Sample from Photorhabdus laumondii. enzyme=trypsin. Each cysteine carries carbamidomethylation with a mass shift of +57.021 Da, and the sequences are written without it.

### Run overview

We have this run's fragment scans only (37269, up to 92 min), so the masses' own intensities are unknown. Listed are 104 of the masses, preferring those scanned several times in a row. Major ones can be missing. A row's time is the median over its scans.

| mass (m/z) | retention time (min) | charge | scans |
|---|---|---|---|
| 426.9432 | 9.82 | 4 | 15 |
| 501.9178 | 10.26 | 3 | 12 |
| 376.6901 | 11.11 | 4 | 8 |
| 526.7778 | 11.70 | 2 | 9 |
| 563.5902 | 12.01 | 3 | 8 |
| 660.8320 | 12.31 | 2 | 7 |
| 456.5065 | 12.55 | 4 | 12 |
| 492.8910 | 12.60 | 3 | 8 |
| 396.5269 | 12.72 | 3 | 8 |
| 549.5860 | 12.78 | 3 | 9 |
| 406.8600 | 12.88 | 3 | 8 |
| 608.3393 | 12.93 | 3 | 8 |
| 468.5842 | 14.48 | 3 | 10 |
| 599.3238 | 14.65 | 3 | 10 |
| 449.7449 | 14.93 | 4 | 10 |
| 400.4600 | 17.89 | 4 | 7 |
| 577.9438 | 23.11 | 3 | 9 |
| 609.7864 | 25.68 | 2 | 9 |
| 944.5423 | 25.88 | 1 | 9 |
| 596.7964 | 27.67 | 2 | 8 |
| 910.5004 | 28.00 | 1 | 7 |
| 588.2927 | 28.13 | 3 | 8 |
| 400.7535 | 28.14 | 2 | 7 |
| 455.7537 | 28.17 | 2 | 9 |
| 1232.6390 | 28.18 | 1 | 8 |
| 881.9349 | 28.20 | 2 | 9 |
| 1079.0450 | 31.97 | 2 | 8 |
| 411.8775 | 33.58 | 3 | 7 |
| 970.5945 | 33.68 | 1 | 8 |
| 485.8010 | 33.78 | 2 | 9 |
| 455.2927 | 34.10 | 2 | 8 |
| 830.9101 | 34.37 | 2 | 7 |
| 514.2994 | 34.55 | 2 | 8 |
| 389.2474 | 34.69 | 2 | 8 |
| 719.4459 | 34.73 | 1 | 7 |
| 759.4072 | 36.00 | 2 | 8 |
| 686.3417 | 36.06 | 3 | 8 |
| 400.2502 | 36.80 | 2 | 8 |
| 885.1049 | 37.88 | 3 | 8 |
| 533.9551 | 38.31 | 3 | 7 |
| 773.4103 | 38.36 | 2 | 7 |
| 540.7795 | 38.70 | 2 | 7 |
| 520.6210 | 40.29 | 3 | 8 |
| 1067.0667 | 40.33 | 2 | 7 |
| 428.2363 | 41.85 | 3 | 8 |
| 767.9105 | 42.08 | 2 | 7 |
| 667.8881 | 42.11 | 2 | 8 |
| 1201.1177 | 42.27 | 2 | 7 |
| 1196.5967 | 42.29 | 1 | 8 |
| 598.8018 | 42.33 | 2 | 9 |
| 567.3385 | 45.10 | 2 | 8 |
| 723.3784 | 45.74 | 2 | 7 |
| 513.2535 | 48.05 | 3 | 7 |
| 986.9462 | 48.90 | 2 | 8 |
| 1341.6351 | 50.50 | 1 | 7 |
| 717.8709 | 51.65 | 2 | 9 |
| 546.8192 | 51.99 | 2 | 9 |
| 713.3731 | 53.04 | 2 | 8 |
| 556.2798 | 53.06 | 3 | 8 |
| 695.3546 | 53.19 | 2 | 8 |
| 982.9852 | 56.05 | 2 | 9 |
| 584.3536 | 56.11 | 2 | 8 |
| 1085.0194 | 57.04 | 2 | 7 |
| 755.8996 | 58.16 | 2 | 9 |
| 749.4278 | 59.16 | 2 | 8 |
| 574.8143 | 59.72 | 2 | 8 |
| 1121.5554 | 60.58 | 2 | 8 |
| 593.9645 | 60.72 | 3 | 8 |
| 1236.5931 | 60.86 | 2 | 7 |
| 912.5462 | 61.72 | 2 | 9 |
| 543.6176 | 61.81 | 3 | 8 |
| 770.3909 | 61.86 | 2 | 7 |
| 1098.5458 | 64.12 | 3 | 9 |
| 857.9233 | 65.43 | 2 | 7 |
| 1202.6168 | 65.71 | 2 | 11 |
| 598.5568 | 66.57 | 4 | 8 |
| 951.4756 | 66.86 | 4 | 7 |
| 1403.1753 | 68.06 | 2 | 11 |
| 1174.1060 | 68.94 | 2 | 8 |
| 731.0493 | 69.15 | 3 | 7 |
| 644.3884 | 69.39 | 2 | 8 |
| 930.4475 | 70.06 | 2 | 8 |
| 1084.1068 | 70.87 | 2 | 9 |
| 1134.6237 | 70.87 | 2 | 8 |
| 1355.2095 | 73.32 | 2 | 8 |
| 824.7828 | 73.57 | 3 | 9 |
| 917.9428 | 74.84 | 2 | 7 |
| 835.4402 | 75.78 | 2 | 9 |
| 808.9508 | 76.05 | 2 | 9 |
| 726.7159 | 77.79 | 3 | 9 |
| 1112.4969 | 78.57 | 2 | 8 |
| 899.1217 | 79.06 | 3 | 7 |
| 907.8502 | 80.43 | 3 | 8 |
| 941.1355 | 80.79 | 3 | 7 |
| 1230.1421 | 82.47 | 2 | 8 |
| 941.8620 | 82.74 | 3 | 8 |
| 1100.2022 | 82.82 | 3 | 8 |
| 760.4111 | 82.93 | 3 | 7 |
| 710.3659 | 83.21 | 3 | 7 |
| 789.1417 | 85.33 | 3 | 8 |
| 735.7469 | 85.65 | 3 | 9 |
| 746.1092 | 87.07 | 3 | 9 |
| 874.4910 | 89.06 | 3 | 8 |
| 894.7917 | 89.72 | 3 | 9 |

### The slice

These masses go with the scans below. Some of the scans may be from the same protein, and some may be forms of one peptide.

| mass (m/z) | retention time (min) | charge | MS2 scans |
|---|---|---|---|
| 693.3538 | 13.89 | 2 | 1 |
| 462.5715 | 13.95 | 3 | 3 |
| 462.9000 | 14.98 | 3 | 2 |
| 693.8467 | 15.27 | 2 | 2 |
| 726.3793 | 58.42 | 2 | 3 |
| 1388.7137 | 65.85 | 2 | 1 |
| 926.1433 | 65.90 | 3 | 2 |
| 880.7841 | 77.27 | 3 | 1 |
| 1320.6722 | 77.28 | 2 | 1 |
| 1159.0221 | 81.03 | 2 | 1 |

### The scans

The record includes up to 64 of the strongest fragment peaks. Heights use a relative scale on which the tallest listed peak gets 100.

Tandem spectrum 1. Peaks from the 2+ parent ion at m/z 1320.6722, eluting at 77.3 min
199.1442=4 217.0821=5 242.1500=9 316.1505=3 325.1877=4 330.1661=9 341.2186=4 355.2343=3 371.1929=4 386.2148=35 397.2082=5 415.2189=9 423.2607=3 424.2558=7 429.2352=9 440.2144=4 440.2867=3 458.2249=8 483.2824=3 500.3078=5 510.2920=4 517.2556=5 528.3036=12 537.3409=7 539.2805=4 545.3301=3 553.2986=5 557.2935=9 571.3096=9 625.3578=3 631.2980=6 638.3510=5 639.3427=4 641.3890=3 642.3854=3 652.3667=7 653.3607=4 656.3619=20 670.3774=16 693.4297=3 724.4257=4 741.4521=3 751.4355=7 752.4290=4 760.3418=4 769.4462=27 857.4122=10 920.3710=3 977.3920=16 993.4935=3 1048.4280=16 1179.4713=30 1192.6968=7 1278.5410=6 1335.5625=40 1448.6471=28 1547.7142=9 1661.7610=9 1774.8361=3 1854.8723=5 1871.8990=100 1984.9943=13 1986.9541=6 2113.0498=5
Best match: VVSELQLPLNVIGVMAGCENMPGGR (confidence 0.99)
From: Probable cytosol aminopeptidase (pepA, Q7MZ27)
Annotation: 199.1442 is b2, 217.0821 is int SE, 242.1500 is int LQ, 316.1505 is int VSE, 325.1877 is int PLN, 330.1661 is int SEL, 355.2343 is int LQL, 371.1929 is int ELQ, 386.2148 is y4, 397.2082 is b4-H2O, 415.2189 is b4, 424.2558 is int PLNV, 429.2352 is int VSEL, 440.2867 is int LNVI, 458.2249 is int SELQ, 500.3078 is a5, 510.2920 is b5-H2O, 517.2556 is y5, 528.3036 is b5, 537.3409 is int PLNVI, 631.2980 is y6, 638.3510 is b6-H2O, 656.3619 is b6, 741.4521 is a7, 751.4355 is b7-H2O, 752.4290 is b7-H2O isotope, 760.3418 is y7, 769.4462 is b7, 920.3710 is y8, 977.3920 is y9, 1048.4280 is y10, 1179.4713 is y11, 1192.6968 is b11, 1278.5410 is y12, 1335.5625 is y13, 1448.6471 is y14, 1547.7142 is y15, 1661.7610 is y16, 1774.8361 is y17, 1854.8723 is y18-NH3, 1871.8990 is y18, 1984.9943 is y19, 2113.0498 is y20

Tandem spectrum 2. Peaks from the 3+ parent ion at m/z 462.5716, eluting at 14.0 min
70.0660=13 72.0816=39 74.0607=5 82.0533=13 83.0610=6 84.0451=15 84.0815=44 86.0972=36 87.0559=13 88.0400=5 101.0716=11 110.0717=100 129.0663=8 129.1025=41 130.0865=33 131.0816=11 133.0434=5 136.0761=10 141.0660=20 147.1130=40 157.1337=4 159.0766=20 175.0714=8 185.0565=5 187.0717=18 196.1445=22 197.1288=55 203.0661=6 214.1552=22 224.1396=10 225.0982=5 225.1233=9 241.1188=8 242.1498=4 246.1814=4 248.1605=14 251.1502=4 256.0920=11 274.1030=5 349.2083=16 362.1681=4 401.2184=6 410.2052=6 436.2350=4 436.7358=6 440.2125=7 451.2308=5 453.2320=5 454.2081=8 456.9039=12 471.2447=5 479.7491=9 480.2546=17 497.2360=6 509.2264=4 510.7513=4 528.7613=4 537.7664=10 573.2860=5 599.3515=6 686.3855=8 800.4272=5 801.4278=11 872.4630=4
Best match: QLADSANSHITTK (confidence 0.99)
From: Probable cytosol aminopeptidase (pepA, Q7MZ27)
Annotation: 74.0607 is y1 2+, 84.0451 is imm. Q-NH3, 84.0815 is imm. K-NH3, 86.0972 is imm. L/I, 87.0559 is imm. N, 88.0400 is imm. D, 101.0716 is a1, 110.0717 is imm. H, 129.1025 is y1-H2O, 130.0865 is y1-NH3, 131.0816 is int SA-CO, 141.0660 is int SA-H2O, 147.1130 is y1, 159.0766 is int SA, 175.0714 is int DS-CO, 185.0565 is int DS-H2O, 187.0717 is int AD, 203.0661 is int DS, 214.1552 is a2, 224.1396 is b2-H2O, 225.0982 is int SH, 225.1233 is b2-NH3, 242.1498 is b2, 248.1605 is y2, 251.1502 is int HI, 256.0920 is int ADS-H2O, 274.1030 is int ADS, 349.2083 is y3, 410.2052 is b4-H2O, 436.2350 is y8 2+, 479.7491 is y9 2+, 497.2360 is b5-H2O, 599.3515 is y5, 686.3855 is y6, 800.4272 is y7

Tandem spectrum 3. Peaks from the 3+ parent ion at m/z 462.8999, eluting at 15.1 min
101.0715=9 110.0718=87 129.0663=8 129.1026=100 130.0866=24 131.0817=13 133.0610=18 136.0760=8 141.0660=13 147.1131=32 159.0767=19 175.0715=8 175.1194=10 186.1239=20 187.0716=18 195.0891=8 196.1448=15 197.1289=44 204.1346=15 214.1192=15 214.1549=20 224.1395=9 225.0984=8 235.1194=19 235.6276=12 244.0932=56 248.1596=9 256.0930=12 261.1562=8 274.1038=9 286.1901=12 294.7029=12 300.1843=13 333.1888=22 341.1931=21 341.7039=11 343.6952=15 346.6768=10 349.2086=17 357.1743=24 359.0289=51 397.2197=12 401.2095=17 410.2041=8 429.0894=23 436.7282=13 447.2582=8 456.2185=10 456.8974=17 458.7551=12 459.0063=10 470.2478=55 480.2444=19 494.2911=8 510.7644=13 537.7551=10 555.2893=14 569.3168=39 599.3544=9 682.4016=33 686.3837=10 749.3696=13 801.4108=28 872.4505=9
Against scan 2, this peptide measures about 0.98 Da heavier. Shared peaks include scan 2's y1, y2, y3, y5 and y6. Moved by the same mass, divided by the ion's charge: scan 2's y7 to 801.4108, y8 2+ to 436.7282, y9 2+ to 480.2444.
Best match: QLADSAN[+0.9840]SHITTK (confidence 0.99)
From: Probable cytosol aminopeptidase (pepA, Q7MZ27)
Annotation: 101.0715 is a1, 110.0718 is imm. H, 129.1026 is y1-H2O, 130.0866 is y1-NH3, 147.1131 is y1, 214.1549 is a2, 224.1395 is b2-H2O, 248.1596 is y2, 256.0930 is int ADS-H2O, 274.1038 is int ADS, 343.6952 is y6 2+, 349.2086 is y3, 401.2095 is y7 2+, 410.2041 is b4-H2O, 436.7282 is y8 2+, 456.8974 is prec-H2O 3+, 480.2444 is y9 2+, 537.7551 is y10 2+, 599.3544 is y5, 686.3837 is y6, 801.4108 is y7, 872.4505 is y8

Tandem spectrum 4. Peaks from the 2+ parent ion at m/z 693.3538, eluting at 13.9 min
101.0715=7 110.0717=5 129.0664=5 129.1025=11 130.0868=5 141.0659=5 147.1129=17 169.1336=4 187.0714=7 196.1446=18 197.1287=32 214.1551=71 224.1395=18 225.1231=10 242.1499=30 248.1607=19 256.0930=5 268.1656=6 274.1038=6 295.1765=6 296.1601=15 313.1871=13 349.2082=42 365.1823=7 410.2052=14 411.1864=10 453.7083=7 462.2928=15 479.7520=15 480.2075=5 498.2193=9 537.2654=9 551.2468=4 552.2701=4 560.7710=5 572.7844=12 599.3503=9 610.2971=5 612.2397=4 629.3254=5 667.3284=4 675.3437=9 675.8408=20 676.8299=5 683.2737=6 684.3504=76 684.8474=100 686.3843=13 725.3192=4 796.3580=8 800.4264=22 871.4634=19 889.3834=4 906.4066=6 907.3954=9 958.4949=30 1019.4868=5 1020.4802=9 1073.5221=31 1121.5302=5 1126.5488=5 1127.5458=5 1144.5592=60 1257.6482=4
Same neutral mass as scan 2, at another charge and at about the same time. Shared peaks include that scan's b2, y1, y2, y3, y5, y6, y7 and y9 2+.
Best match: QLADSANSHITTK (confidence 0.99)
From: Probable cytosol aminopeptidase (pepA, Q7MZ27)
Annotation: 101.0715 is a1, 110.0717 is imm. H, 129.1025 is y1-H2O, 130.0868 is y1-NH3, 147.1129 is y1, 187.0714 is int AD, 214.1551 is a2, 224.1395 is b2-H2O, 225.1231 is b2-NH3, 242.1499 is b2, 248.1607 is y2, 256.0930 is int ADS-H2O, 274.1038 is int ADS, 295.1765 is b3-H2O, 296.1601 is b3-NH3, 313.1871 is b3, 349.2082 is y3, 410.2052 is b4-H2O, 411.1864 is b4-NH3, 453.7083 is b9-H2O 2+, 462.2928 is y4, 479.7520 is y9 2+, 498.2193 is b5-NH3, 537.2654 is y10 2+, 560.7710 is b11-H2O 2+, 572.7844 is y11 2+, 599.3503 is y5, 629.3254 is y12 2+, 684.3504 is prec-H2O 2+, 684.8474 is prec-NH3 2+, 686.3843 is y6, 800.4264 is y7, 871.4634 is y8, 906.4066 is b9-H2O, 907.3954 is b9-NH3, 958.4949 is y9, 1019.4868 is b10-H2O, 1020.4802 is b10-NH3, 1073.5221 is y10, 1121.5302 is b11-NH3, 1126.5488 is y11-H2O, 1127.5458 is y11-H2O isotope, 1144.5592 is y11, 1257.6482 is y12

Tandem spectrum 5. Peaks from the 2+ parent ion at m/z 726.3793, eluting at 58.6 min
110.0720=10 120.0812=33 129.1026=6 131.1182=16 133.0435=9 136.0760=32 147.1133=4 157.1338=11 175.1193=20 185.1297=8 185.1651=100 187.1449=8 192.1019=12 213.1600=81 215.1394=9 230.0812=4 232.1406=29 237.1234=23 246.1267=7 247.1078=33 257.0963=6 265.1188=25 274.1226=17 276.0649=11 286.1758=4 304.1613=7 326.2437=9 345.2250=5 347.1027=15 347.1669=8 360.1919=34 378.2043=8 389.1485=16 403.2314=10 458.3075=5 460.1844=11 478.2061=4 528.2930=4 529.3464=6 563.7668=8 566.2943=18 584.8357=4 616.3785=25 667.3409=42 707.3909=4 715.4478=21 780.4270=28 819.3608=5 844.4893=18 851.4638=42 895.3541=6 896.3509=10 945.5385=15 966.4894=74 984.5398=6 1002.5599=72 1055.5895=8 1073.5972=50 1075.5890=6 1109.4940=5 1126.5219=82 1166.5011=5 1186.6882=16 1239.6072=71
Best match: LVLCDALTYVER (confidence 0.99)
From: Probable cytosol aminopeptidase (pepA, Q7MZ27)
Annotation: 133.0435 is imm. C(cam), 136.0760 is imm. Y, 157.1338 is int AL-CO, 175.1193 is y1, 185.1297 is int AL, 185.1651 is a2, 187.1449 is int LT-CO, 213.1600 is b2, 215.1394 is int LT, 237.1234 is int TY-CO, 246.1267 is int LC-CO, 247.1078 is int TY-H2O, 265.1188 is int TY, 274.1226 is int LC, 276.0649 is int CD, 286.1758 is int ALT, 304.1613 is y2, 326.2437 is b3, 347.1027 is int CDA, 360.1919 is int LTY-H2O, 378.2043 is int LTY, 389.1485 is int LCD, 403.2314 is y3, 460.1844 is int LCDA, 563.7668 is y9 2+, 566.2943 is y4, 667.3409 is y5, 780.4270 is y6, 851.4638 is y7, 966.4894 is y8, 1109.4940 is y9-NH3, 1126.5219 is y9, 1239.6072 is y10

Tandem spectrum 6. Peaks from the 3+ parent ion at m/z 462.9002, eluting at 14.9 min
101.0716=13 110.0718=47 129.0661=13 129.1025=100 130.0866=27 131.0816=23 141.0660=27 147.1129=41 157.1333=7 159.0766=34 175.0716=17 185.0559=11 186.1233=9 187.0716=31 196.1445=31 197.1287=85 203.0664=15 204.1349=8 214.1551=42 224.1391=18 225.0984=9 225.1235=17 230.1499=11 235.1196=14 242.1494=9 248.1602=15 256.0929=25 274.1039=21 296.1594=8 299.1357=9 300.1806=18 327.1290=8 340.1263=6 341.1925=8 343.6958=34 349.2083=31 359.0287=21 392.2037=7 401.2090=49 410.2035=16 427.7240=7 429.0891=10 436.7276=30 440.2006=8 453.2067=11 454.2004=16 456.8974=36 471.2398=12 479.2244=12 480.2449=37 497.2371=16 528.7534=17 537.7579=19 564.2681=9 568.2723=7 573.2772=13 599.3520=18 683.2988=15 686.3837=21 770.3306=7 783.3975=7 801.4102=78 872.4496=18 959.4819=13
Same precursor as scan 3 and at about the same time. Shared peaks include scan 3's y6, y6 2+, y7, y7 2+, y8, y8 2+, y9 2+ and y10 2+.
Best match: QLADSAN[+0.9840]SHITTK (confidence 0.99)
From: Probable cytosol aminopeptidase (pepA, Q7MZ27)
Annotation: 101.0716 is a1, 110.0718 is imm. H, 129.1025 is y1-H2O, 130.0866 is y1-NH3, 131.0816 is int SA-CO, 141.0660 is int SA-H2O, 147.1129 is y1, 159.0766 is int SA, 175.0716 is int DS-CO, 185.0559 is int DS-H2O, 187.0716 is int AD, 203.0664 is int DS, 214.1551 is a2, 224.1391 is b2-H2O, 225.0984 is int SH, 225.1235 is b2-NH3, 230.1499 is y2-H2O, 242.1494 is b2, 248.1602 is y2, 256.0929 is int ADS-H2O, 274.1039 is int ADS, 296.1594 is b3-NH3, 300.1806 is y5 2+, 340.1263 is int N[+0.9840]SH, 343.6958 is y6 2+, 349.2083 is y3, 392.2037 is y7-H2O 2+, 401.2090 is y7 2+, 410.2035 is b4-H2O, 427.7240 is y8-H2O 2+, 436.7276 is y8 2+, 453.2067 is int N[+0.9840]SHI, 454.2004 is b9-H2O 2+, 456.8974 is prec-H2O 3+, 471.2398 is y9-H2O 2+, 480.2449 is y9 2+, 497.2371 is b5-H2O, 528.7534 is y10-H2O 2+, 537.7579 is y10 2+, 564.2681 is y11-H2O 2+, 568.2723 is b6-H2O, 573.2772 is y11 2+, 599.3520 is y5, 683.2988 is b7-H2O, 686.3837 is y6, 770.3306 is b8-H2O, 783.3975 is y7-H2O, 801.4102 is y7, 872.4496 is y8, 959.4819 is y9

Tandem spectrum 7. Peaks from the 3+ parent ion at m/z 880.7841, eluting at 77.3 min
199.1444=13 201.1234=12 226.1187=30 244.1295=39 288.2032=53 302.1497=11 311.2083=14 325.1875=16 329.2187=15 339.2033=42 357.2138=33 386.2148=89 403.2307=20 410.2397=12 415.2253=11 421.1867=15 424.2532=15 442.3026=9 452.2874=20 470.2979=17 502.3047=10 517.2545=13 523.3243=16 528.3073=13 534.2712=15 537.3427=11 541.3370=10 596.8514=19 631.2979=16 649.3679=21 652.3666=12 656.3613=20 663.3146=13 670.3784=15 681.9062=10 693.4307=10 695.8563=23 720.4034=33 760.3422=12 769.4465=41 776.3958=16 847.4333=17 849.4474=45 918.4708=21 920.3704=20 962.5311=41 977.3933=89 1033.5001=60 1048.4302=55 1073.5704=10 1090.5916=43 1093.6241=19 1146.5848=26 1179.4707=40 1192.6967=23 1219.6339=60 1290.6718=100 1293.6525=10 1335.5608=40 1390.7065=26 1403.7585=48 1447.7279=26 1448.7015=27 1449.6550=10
The same neutral mass as scan 1, at another charge and at about the same time. Recurring here: that scan's y5, y6, y7, y8, y9, y10, y11 and y13.
Best match: VVSELQLPLNVIGVMAGCENMPGGR (confidence 0.99)
From: Probable cytosol aminopeptidase (pepA, Q7MZ27)
Annotation: 199.1444 is b2, 302.1497 is int VMA, 325.1875 is int PLN, 339.2033 is int QLP, 386.2148 is y4, 424.2532 is int PLNV, 452.2874 is int LQLP, 517.2545 is y5, 528.3073 is b5, 537.3427 is int PLNVI, 631.2979 is y6, 656.3613 is b6, 760.3422 is y7, 769.4465 is b7, 920.3704 is y8, 977.3933 is y9, 1048.4302 is y10, 1093.6241 is b10, 1179.4707 is y11, 1192.6967 is b11, 1335.5608 is y13
Likely also present: AATILAEQLEAFVDLR, charge 2, m/z 880.48; its peaks: 244.1295 is b3, 288.2032 is y2, 357.2138 is b4, 403.2307 is y3, 470.2979 is b5, 502.3047 is y4, 541.3370 is b6, 649.3679 is y5, 670.3784 is b7, 720.4034 is y6, 849.4474 is y7, 962.5311 is y8, 1090.5916 is y9, 1219.6339 is y10, 1290.6718 is y11, 1403.7585 is y12

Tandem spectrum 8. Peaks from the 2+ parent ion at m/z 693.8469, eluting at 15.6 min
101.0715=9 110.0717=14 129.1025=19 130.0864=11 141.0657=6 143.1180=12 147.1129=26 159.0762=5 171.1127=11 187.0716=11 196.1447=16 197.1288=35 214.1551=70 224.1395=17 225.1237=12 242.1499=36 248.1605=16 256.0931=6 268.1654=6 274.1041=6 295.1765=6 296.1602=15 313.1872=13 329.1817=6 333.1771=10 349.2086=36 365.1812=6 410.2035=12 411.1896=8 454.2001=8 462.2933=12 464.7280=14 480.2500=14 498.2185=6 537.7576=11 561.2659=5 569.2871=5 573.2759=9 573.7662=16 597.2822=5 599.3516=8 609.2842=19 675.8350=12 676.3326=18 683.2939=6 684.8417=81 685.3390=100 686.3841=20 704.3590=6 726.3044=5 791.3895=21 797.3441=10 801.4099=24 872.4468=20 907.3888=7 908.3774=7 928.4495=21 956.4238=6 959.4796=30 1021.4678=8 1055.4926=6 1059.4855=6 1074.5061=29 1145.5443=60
The same neutral mass as scan 6, at another charge. Recurring here: that scan's y3, y5, y6, y7, y8, y9, y10 2+ and y11 2+.
Best match: QLADSAN[+0.9840]SHITTK (confidence 0.99)
From: Probable cytosol aminopeptidase (pepA, Q7MZ27)
Annotation: 101.0715 is a1, 110.0717 is imm. H, 129.1025 is y1-H2O, 130.0864 is y1-NH3, 141.0657 is int SA-H2O, 147.1129 is y1, 159.0762 is int SA, 187.0716 is int AD, 214.1551 is a2, 224.1395 is b2-H2O, 225.1237 is b2-NH3, 242.1499 is b2, 248.1605 is y2, 256.0931 is int ADS-H2O, 274.1041 is int ADS, 295.1765 is b3-H2O, 296.1602 is b3-NH3, 313.1872 is b3, 349.2086 is y3, 410.2035 is b4-H2O, 411.1896 is b4-NH3, 454.2001 is b9-H2O 2+, 462.2933 is y4, 498.2185 is b5-NH3, 537.7576 is y10 2+, 561.2659 is b11-H2O 2+, 573.2759 is y11 2+, 599.3516 is y5, 683.2939 is b7-H2O, 684.8417 is prec-H2O 2+, 685.3390 is prec-NH3 2+, 686.3841 is y6, 801.4099 is y7, 872.4468 is y8, 907.3888 is b9-H2O, 908.3774 is b9-NH3, 959.4796 is y9, 1021.4678 is b10-NH3, 1074.5061 is y10, 1145.5443 is y11

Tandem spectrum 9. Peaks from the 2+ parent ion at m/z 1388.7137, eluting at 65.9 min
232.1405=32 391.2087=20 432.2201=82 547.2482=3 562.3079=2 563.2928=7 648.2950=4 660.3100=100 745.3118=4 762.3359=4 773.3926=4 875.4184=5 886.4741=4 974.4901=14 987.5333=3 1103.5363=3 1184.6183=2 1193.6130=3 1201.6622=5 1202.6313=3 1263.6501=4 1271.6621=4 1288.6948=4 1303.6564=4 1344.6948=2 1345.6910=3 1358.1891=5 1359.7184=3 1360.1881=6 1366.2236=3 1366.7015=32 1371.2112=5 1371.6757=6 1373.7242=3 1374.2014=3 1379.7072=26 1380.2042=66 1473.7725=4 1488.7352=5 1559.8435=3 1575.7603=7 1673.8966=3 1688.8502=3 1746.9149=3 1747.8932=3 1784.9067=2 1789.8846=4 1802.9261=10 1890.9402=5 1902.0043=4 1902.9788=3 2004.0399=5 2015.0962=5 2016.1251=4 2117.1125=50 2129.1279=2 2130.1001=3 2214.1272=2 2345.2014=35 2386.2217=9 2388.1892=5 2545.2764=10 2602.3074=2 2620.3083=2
Best match: AYRPGDILTTLSGQTVEVLNTDAEGR (confidence 0.99)
From: Probable cytosol aminopeptidase (pepA, Q7MZ27)
Annotation: 232.1405 is y2, 391.2087 is b3, 432.2201 is y4, 547.2482 is y5, 648.2950 is y6, 660.3100 is b6, 745.3118 is y7-NH3, 762.3359 is y7, 773.3926 is b7, 875.4184 is y8, 886.4741 is b8, 974.4901 is y9, 987.5333 is b9, 1103.5363 is y10, 1184.6183 is b11-NH3, 1193.6130 is y23 2+, 1201.6622 is b11, 1271.6621 is y24 2+, 1288.6948 is b12, 1303.6564 is y12, 1344.6948 is y25-NH3 2+, 1379.7072 is prec-H2O 2+, 1380.2042 is prec-NH3 2+, 1473.7725 is b14, 1488.7352 is y14, 1575.7603 is y15, 1673.8966 is b16, 1688.8502 is y16, 1784.9067 is b17-H2O, 1789.8846 is y17, 1802.9261 is b17, 1890.9402 is y18, 1902.0043 is b18, 1902.9788 is b18 isotope, 2004.0399 is y19, 2015.0962 is b19, 2016.1251 is b19 isotope, 2117.1125 is y20, 2129.1279 is b20, 2130.1001 is b20 isotope, 2214.1272 is y21-H2O, 2345.2014 is b22, 2386.2217 is y23, 2545.2764 is b24, 2602.3074 is b25

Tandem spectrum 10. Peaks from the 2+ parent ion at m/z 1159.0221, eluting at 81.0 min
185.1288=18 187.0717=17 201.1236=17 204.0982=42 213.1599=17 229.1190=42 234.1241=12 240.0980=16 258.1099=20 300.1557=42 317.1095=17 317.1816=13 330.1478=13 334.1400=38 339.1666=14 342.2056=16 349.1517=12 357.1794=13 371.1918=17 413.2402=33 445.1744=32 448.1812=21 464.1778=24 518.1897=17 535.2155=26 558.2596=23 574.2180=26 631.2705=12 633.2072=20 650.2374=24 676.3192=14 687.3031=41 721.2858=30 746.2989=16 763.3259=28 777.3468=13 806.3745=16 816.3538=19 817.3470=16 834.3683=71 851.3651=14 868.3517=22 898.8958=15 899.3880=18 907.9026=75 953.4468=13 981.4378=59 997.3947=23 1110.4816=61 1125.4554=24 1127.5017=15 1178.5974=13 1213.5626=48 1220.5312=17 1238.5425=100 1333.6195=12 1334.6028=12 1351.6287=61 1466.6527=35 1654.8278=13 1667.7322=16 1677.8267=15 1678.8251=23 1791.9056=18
Best match: LPMTDEFFEQIDSNFADLAN (confidence 0.98)
From: Probable cytosol aminopeptidase (pepA, Q7MZ27)
Annotation: 187.0717 is y2-NH3, 204.0982 is y2, 300.1557 is y3-NH3, 317.1095 is int DSN, 317.1816 is y3, 330.1478 is int PMT, 334.1400 is int FAD, 349.1517 is int SNF, 357.1794 is int QID, 371.1918 is int EQI, 445.1744 is int PMTD, 448.1812 is int NFAD, 464.1778 is int DSNF, 558.2596 is b5, 574.2180 is int PMTDE, 687.3031 is b6, 721.2858 is int PMTDEF, 806.3745 is a7, 816.3538 is b7-H2O, 817.3470 is b7-H2O isotope, 834.3683 is b7, 953.4468 is a8, 981.4378 is b8, 1110.4816 is b9, 1220.5312 is b10-H2O, 1238.5425 is b10, 1333.6195 is b11-H2O, 1334.6028 is b11-NH3, 1351.6287 is b11, 1466.6527 is b12, 1667.7322 is b14

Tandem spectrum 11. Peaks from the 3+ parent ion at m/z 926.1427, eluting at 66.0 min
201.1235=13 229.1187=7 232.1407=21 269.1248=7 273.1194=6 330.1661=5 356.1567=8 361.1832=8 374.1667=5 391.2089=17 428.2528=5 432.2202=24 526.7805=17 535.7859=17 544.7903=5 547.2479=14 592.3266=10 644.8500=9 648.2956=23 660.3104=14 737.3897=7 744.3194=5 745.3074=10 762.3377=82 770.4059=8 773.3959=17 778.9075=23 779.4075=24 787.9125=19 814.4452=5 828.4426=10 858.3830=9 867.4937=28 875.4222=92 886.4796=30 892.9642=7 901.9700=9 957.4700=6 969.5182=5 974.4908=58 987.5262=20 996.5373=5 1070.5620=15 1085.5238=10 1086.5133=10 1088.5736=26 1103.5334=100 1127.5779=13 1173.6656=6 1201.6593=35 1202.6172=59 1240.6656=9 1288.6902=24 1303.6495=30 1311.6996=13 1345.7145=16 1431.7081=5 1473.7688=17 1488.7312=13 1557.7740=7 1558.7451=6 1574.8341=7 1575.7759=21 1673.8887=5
The same neutral mass as scan 9, at another charge and at about the same time. The peaks in common include that scan's y6, y7, y8, y9, y10, y12, y14 and y15.
Best match: AYRPGDILTTLSGQTVEVLNTDAEGR (confidence 0.99)
From: Probable cytosol aminopeptidase (pepA, Q7MZ27)
Annotation: 201.1235 is int LS, 229.1187 is int DI, 232.1407 is y2, 273.1194 is int SGQ, 330.1661 is int TVE, 361.1832 is y3, 374.1667 is int SGQT, 391.2089 is b3, 428.2528 is int VLNT, 432.2202 is y4, 535.7859 is b10-H2O 2+, 544.7903 is b10 2+, 547.2479 is y5, 592.3266 is b11-H2O 2+, 644.8500 is b12 2+, 648.2956 is y6, 660.3104 is b6, 737.3897 is b14 2+, 745.3074 is y7-NH3, 762.3377 is y7, 773.3959 is b7, 778.9075 is b15-H2O 2+, 779.4075 is b15-H2O 2+ isotope, 787.9125 is b15 2+, 828.4426 is b16-H2O 2+, 875.4222 is y8, 886.4796 is b8, 892.9642 is b17-H2O 2+, 901.9700 is b17 2+, 957.4700 is y9-NH3, 969.5182 is b9-H2O, 974.4908 is y9, 987.5262 is b9, 1070.5620 is b10-H2O, 1085.5238 is y10-H2O, 1086.5133 is y10-NH3, 1088.5736 is b10, 1103.5334 is y10, 1173.6656 is a11, 1201.6593 is b11, 1288.6902 is b12, 1303.6495 is y12, 1345.7145 is b13, 1431.7081 is y13, 1473.7688 is b14, 1488.7312 is y14, 1558.7451 is y15-NH3, 1575.7759 is y15, 1673.8887 is b16

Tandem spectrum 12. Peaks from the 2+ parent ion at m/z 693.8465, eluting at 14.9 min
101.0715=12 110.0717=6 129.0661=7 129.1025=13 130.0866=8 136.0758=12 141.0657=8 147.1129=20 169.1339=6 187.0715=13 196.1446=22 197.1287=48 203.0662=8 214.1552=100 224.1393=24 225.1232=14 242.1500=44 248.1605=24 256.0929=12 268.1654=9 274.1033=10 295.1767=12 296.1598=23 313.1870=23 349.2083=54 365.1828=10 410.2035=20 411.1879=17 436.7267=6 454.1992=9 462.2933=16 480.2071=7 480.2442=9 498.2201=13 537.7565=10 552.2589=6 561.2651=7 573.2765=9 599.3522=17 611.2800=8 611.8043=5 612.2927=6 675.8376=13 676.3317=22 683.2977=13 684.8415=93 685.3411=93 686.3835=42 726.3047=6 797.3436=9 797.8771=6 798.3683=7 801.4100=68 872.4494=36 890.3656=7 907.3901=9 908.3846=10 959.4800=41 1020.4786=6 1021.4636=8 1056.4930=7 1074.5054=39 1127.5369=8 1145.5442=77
Same neutral mass as scan 6, at another charge and at about the same time. Shared peaks include scan 6's y6, y7, y8, y8 2+, y9, y9 2+, y10 2+ and y11 2+.
Best match: QLADSAN[+0.9840]SHITTK (confidence 0.99)
From: Probable cytosol aminopeptidase (pepA, Q7MZ27)
Annotation: 101.0715 is a1, 110.0717 is imm. H, 129.1025 is y1-H2O, 130.0866 is y1-NH3, 147.1129 is y1, 187.0715 is int AD, 203.0662 is int DS, 214.1552 is a2, 224.1393 is b2-H2O, 225.1232 is b2-NH3, 242.1500 is b2, 248.1605 is y2, 256.0929 is int ADS-H2O, 274.1033 is int ADS, 295.1767 is b3-H2O, 296.1598 is b3-NH3, 313.1870 is b3, 349.2083 is y3, 410.2035 is b4-H2O, 411.1879 is b4-NH3, 436.7267 is y8 2+, 454.1992 is b9-H2O 2+, 462.2933 is y4, 480.2442 is y9 2+, 498.2201 is b5-NH3, 537.7565 is y10 2+, 561.2651 is b11-H2O 2+, 573.2765 is y11 2+, 599.3522 is y5, 683.2977 is b7-H2O, 684.8415 is prec-H2O 2+, 685.3411 is prec-H2O 2+ isotope, 686.3835 is y6, 801.4100 is y7, 872.4494 is y8, 907.3901 is b9-H2O, 908.3846 is b9-H2O isotope, 959.4800 is y9, 1020.4786 is b10-H2O, 1021.4636 is b10-NH3, 1056.4930 is y10-H2O, 1074.5054 is y10, 1127.5369 is y11-H2O, 1145.5442 is y11

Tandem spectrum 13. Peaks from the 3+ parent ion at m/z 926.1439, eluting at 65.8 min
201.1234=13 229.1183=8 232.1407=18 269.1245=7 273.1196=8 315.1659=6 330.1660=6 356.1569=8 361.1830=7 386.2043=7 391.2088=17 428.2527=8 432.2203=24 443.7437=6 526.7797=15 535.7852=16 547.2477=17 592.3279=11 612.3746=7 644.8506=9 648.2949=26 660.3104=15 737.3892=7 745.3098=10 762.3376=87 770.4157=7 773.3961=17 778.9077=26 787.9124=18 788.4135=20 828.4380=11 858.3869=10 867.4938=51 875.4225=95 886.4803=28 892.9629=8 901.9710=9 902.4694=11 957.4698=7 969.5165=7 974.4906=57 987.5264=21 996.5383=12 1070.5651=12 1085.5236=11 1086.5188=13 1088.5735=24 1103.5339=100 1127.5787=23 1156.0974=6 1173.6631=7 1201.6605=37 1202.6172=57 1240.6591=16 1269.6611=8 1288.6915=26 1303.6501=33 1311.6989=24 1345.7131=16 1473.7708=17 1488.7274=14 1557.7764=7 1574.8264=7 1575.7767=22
The same neutral mass as scan 9, in a different charge state and at about the same time. Shared peaks include scan 9's y5, y6, y7, y8, y9, y10, y12 and y14.
Best match: AYRPGDILTTLSGQTVEVLNTDAEGR (confidence 0.99)
From: Probable cytosol aminopeptidase (pepA, Q7MZ27)
Annotation: 201.1234 is int LS, 229.1183 is int DI, 232.1407 is y2, 273.1196 is int SGQ, 330.1660 is int TVE, 361.1830 is y3, 386.2043 is int LSGQ, 391.2088 is b3, 428.2527 is int VLNT, 432.2203 is y4, 443.7437 is b8 2+, 535.7852 is b10-H2O 2+, 547.2477 is y5, 592.3279 is b11-H2O 2+, 644.8506 is b12 2+, 648.2949 is y6, 660.3104 is b6, 737.3892 is b14 2+, 745.3098 is y7-NH3, 762.3376 is y7, 773.3961 is b7, 778.9077 is b15-H2O 2+, 787.9124 is b15 2+, 788.4135 is b15 2+ isotope, 828.4380 is b16-H2O 2+, 875.4225 is y8, 886.4803 is b8, 892.9629 is b17-H2O 2+, 901.9710 is b17 2+, 902.4694 is y25 3+, 957.4698 is y9-NH3, 969.5165 is b9-H2O, 974.4906 is y9, 987.5264 is b9, 1070.5651 is b10-H2O, 1085.5236 is y10-H2O, 1086.5188 is y10-H2O isotope, 1088.5735 is b10, 1103.5339 is y10, 1173.6631 is a11, 1201.6605 is b11, 1288.6915 is b12, 1303.6501 is y12, 1345.7131 is b13, 1473.7708 is b14, 1488.7274 is y14, 1574.8264 is b15

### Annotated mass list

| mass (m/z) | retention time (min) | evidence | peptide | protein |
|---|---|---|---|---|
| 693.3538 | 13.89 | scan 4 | QLADSANSHITTK | pepA |
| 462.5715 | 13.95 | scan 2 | QLADSANSHITTK | pepA |
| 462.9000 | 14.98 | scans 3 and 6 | QLADSAN[+0.9840]SHITTK | pepA |
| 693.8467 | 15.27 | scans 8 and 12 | QLADSAN[+0.9840]SHITTK | pepA |
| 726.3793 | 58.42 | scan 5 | LVLCDALTYVER | pepA |
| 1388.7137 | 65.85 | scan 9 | AYRPGDILTTLSGQTVEVLNTDAEGR | pepA |
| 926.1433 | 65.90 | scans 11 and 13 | AYRPGDILTTLSGQTVEVLNTDAEGR | pepA |
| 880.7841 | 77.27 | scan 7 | VVSELQLPLNVIGVMAGCENMPGGR | pepA |
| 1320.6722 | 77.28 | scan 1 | VVSELQLPLNVIGVMAGCENMPGGR | pepA |
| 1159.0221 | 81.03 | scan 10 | LPMTDEFFEQIDSNFADLAN | pepA |

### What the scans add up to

- Scans 1, 2, 3, 4, 5, 6, 7, 8, 9, 10, 11, 12 and 13: 5 peptides of Probable cytosol aminopeptidase (pepA, Q7MZ27). These scans cover residues 209-221, 306-368 and 420-439 of its 506 residues.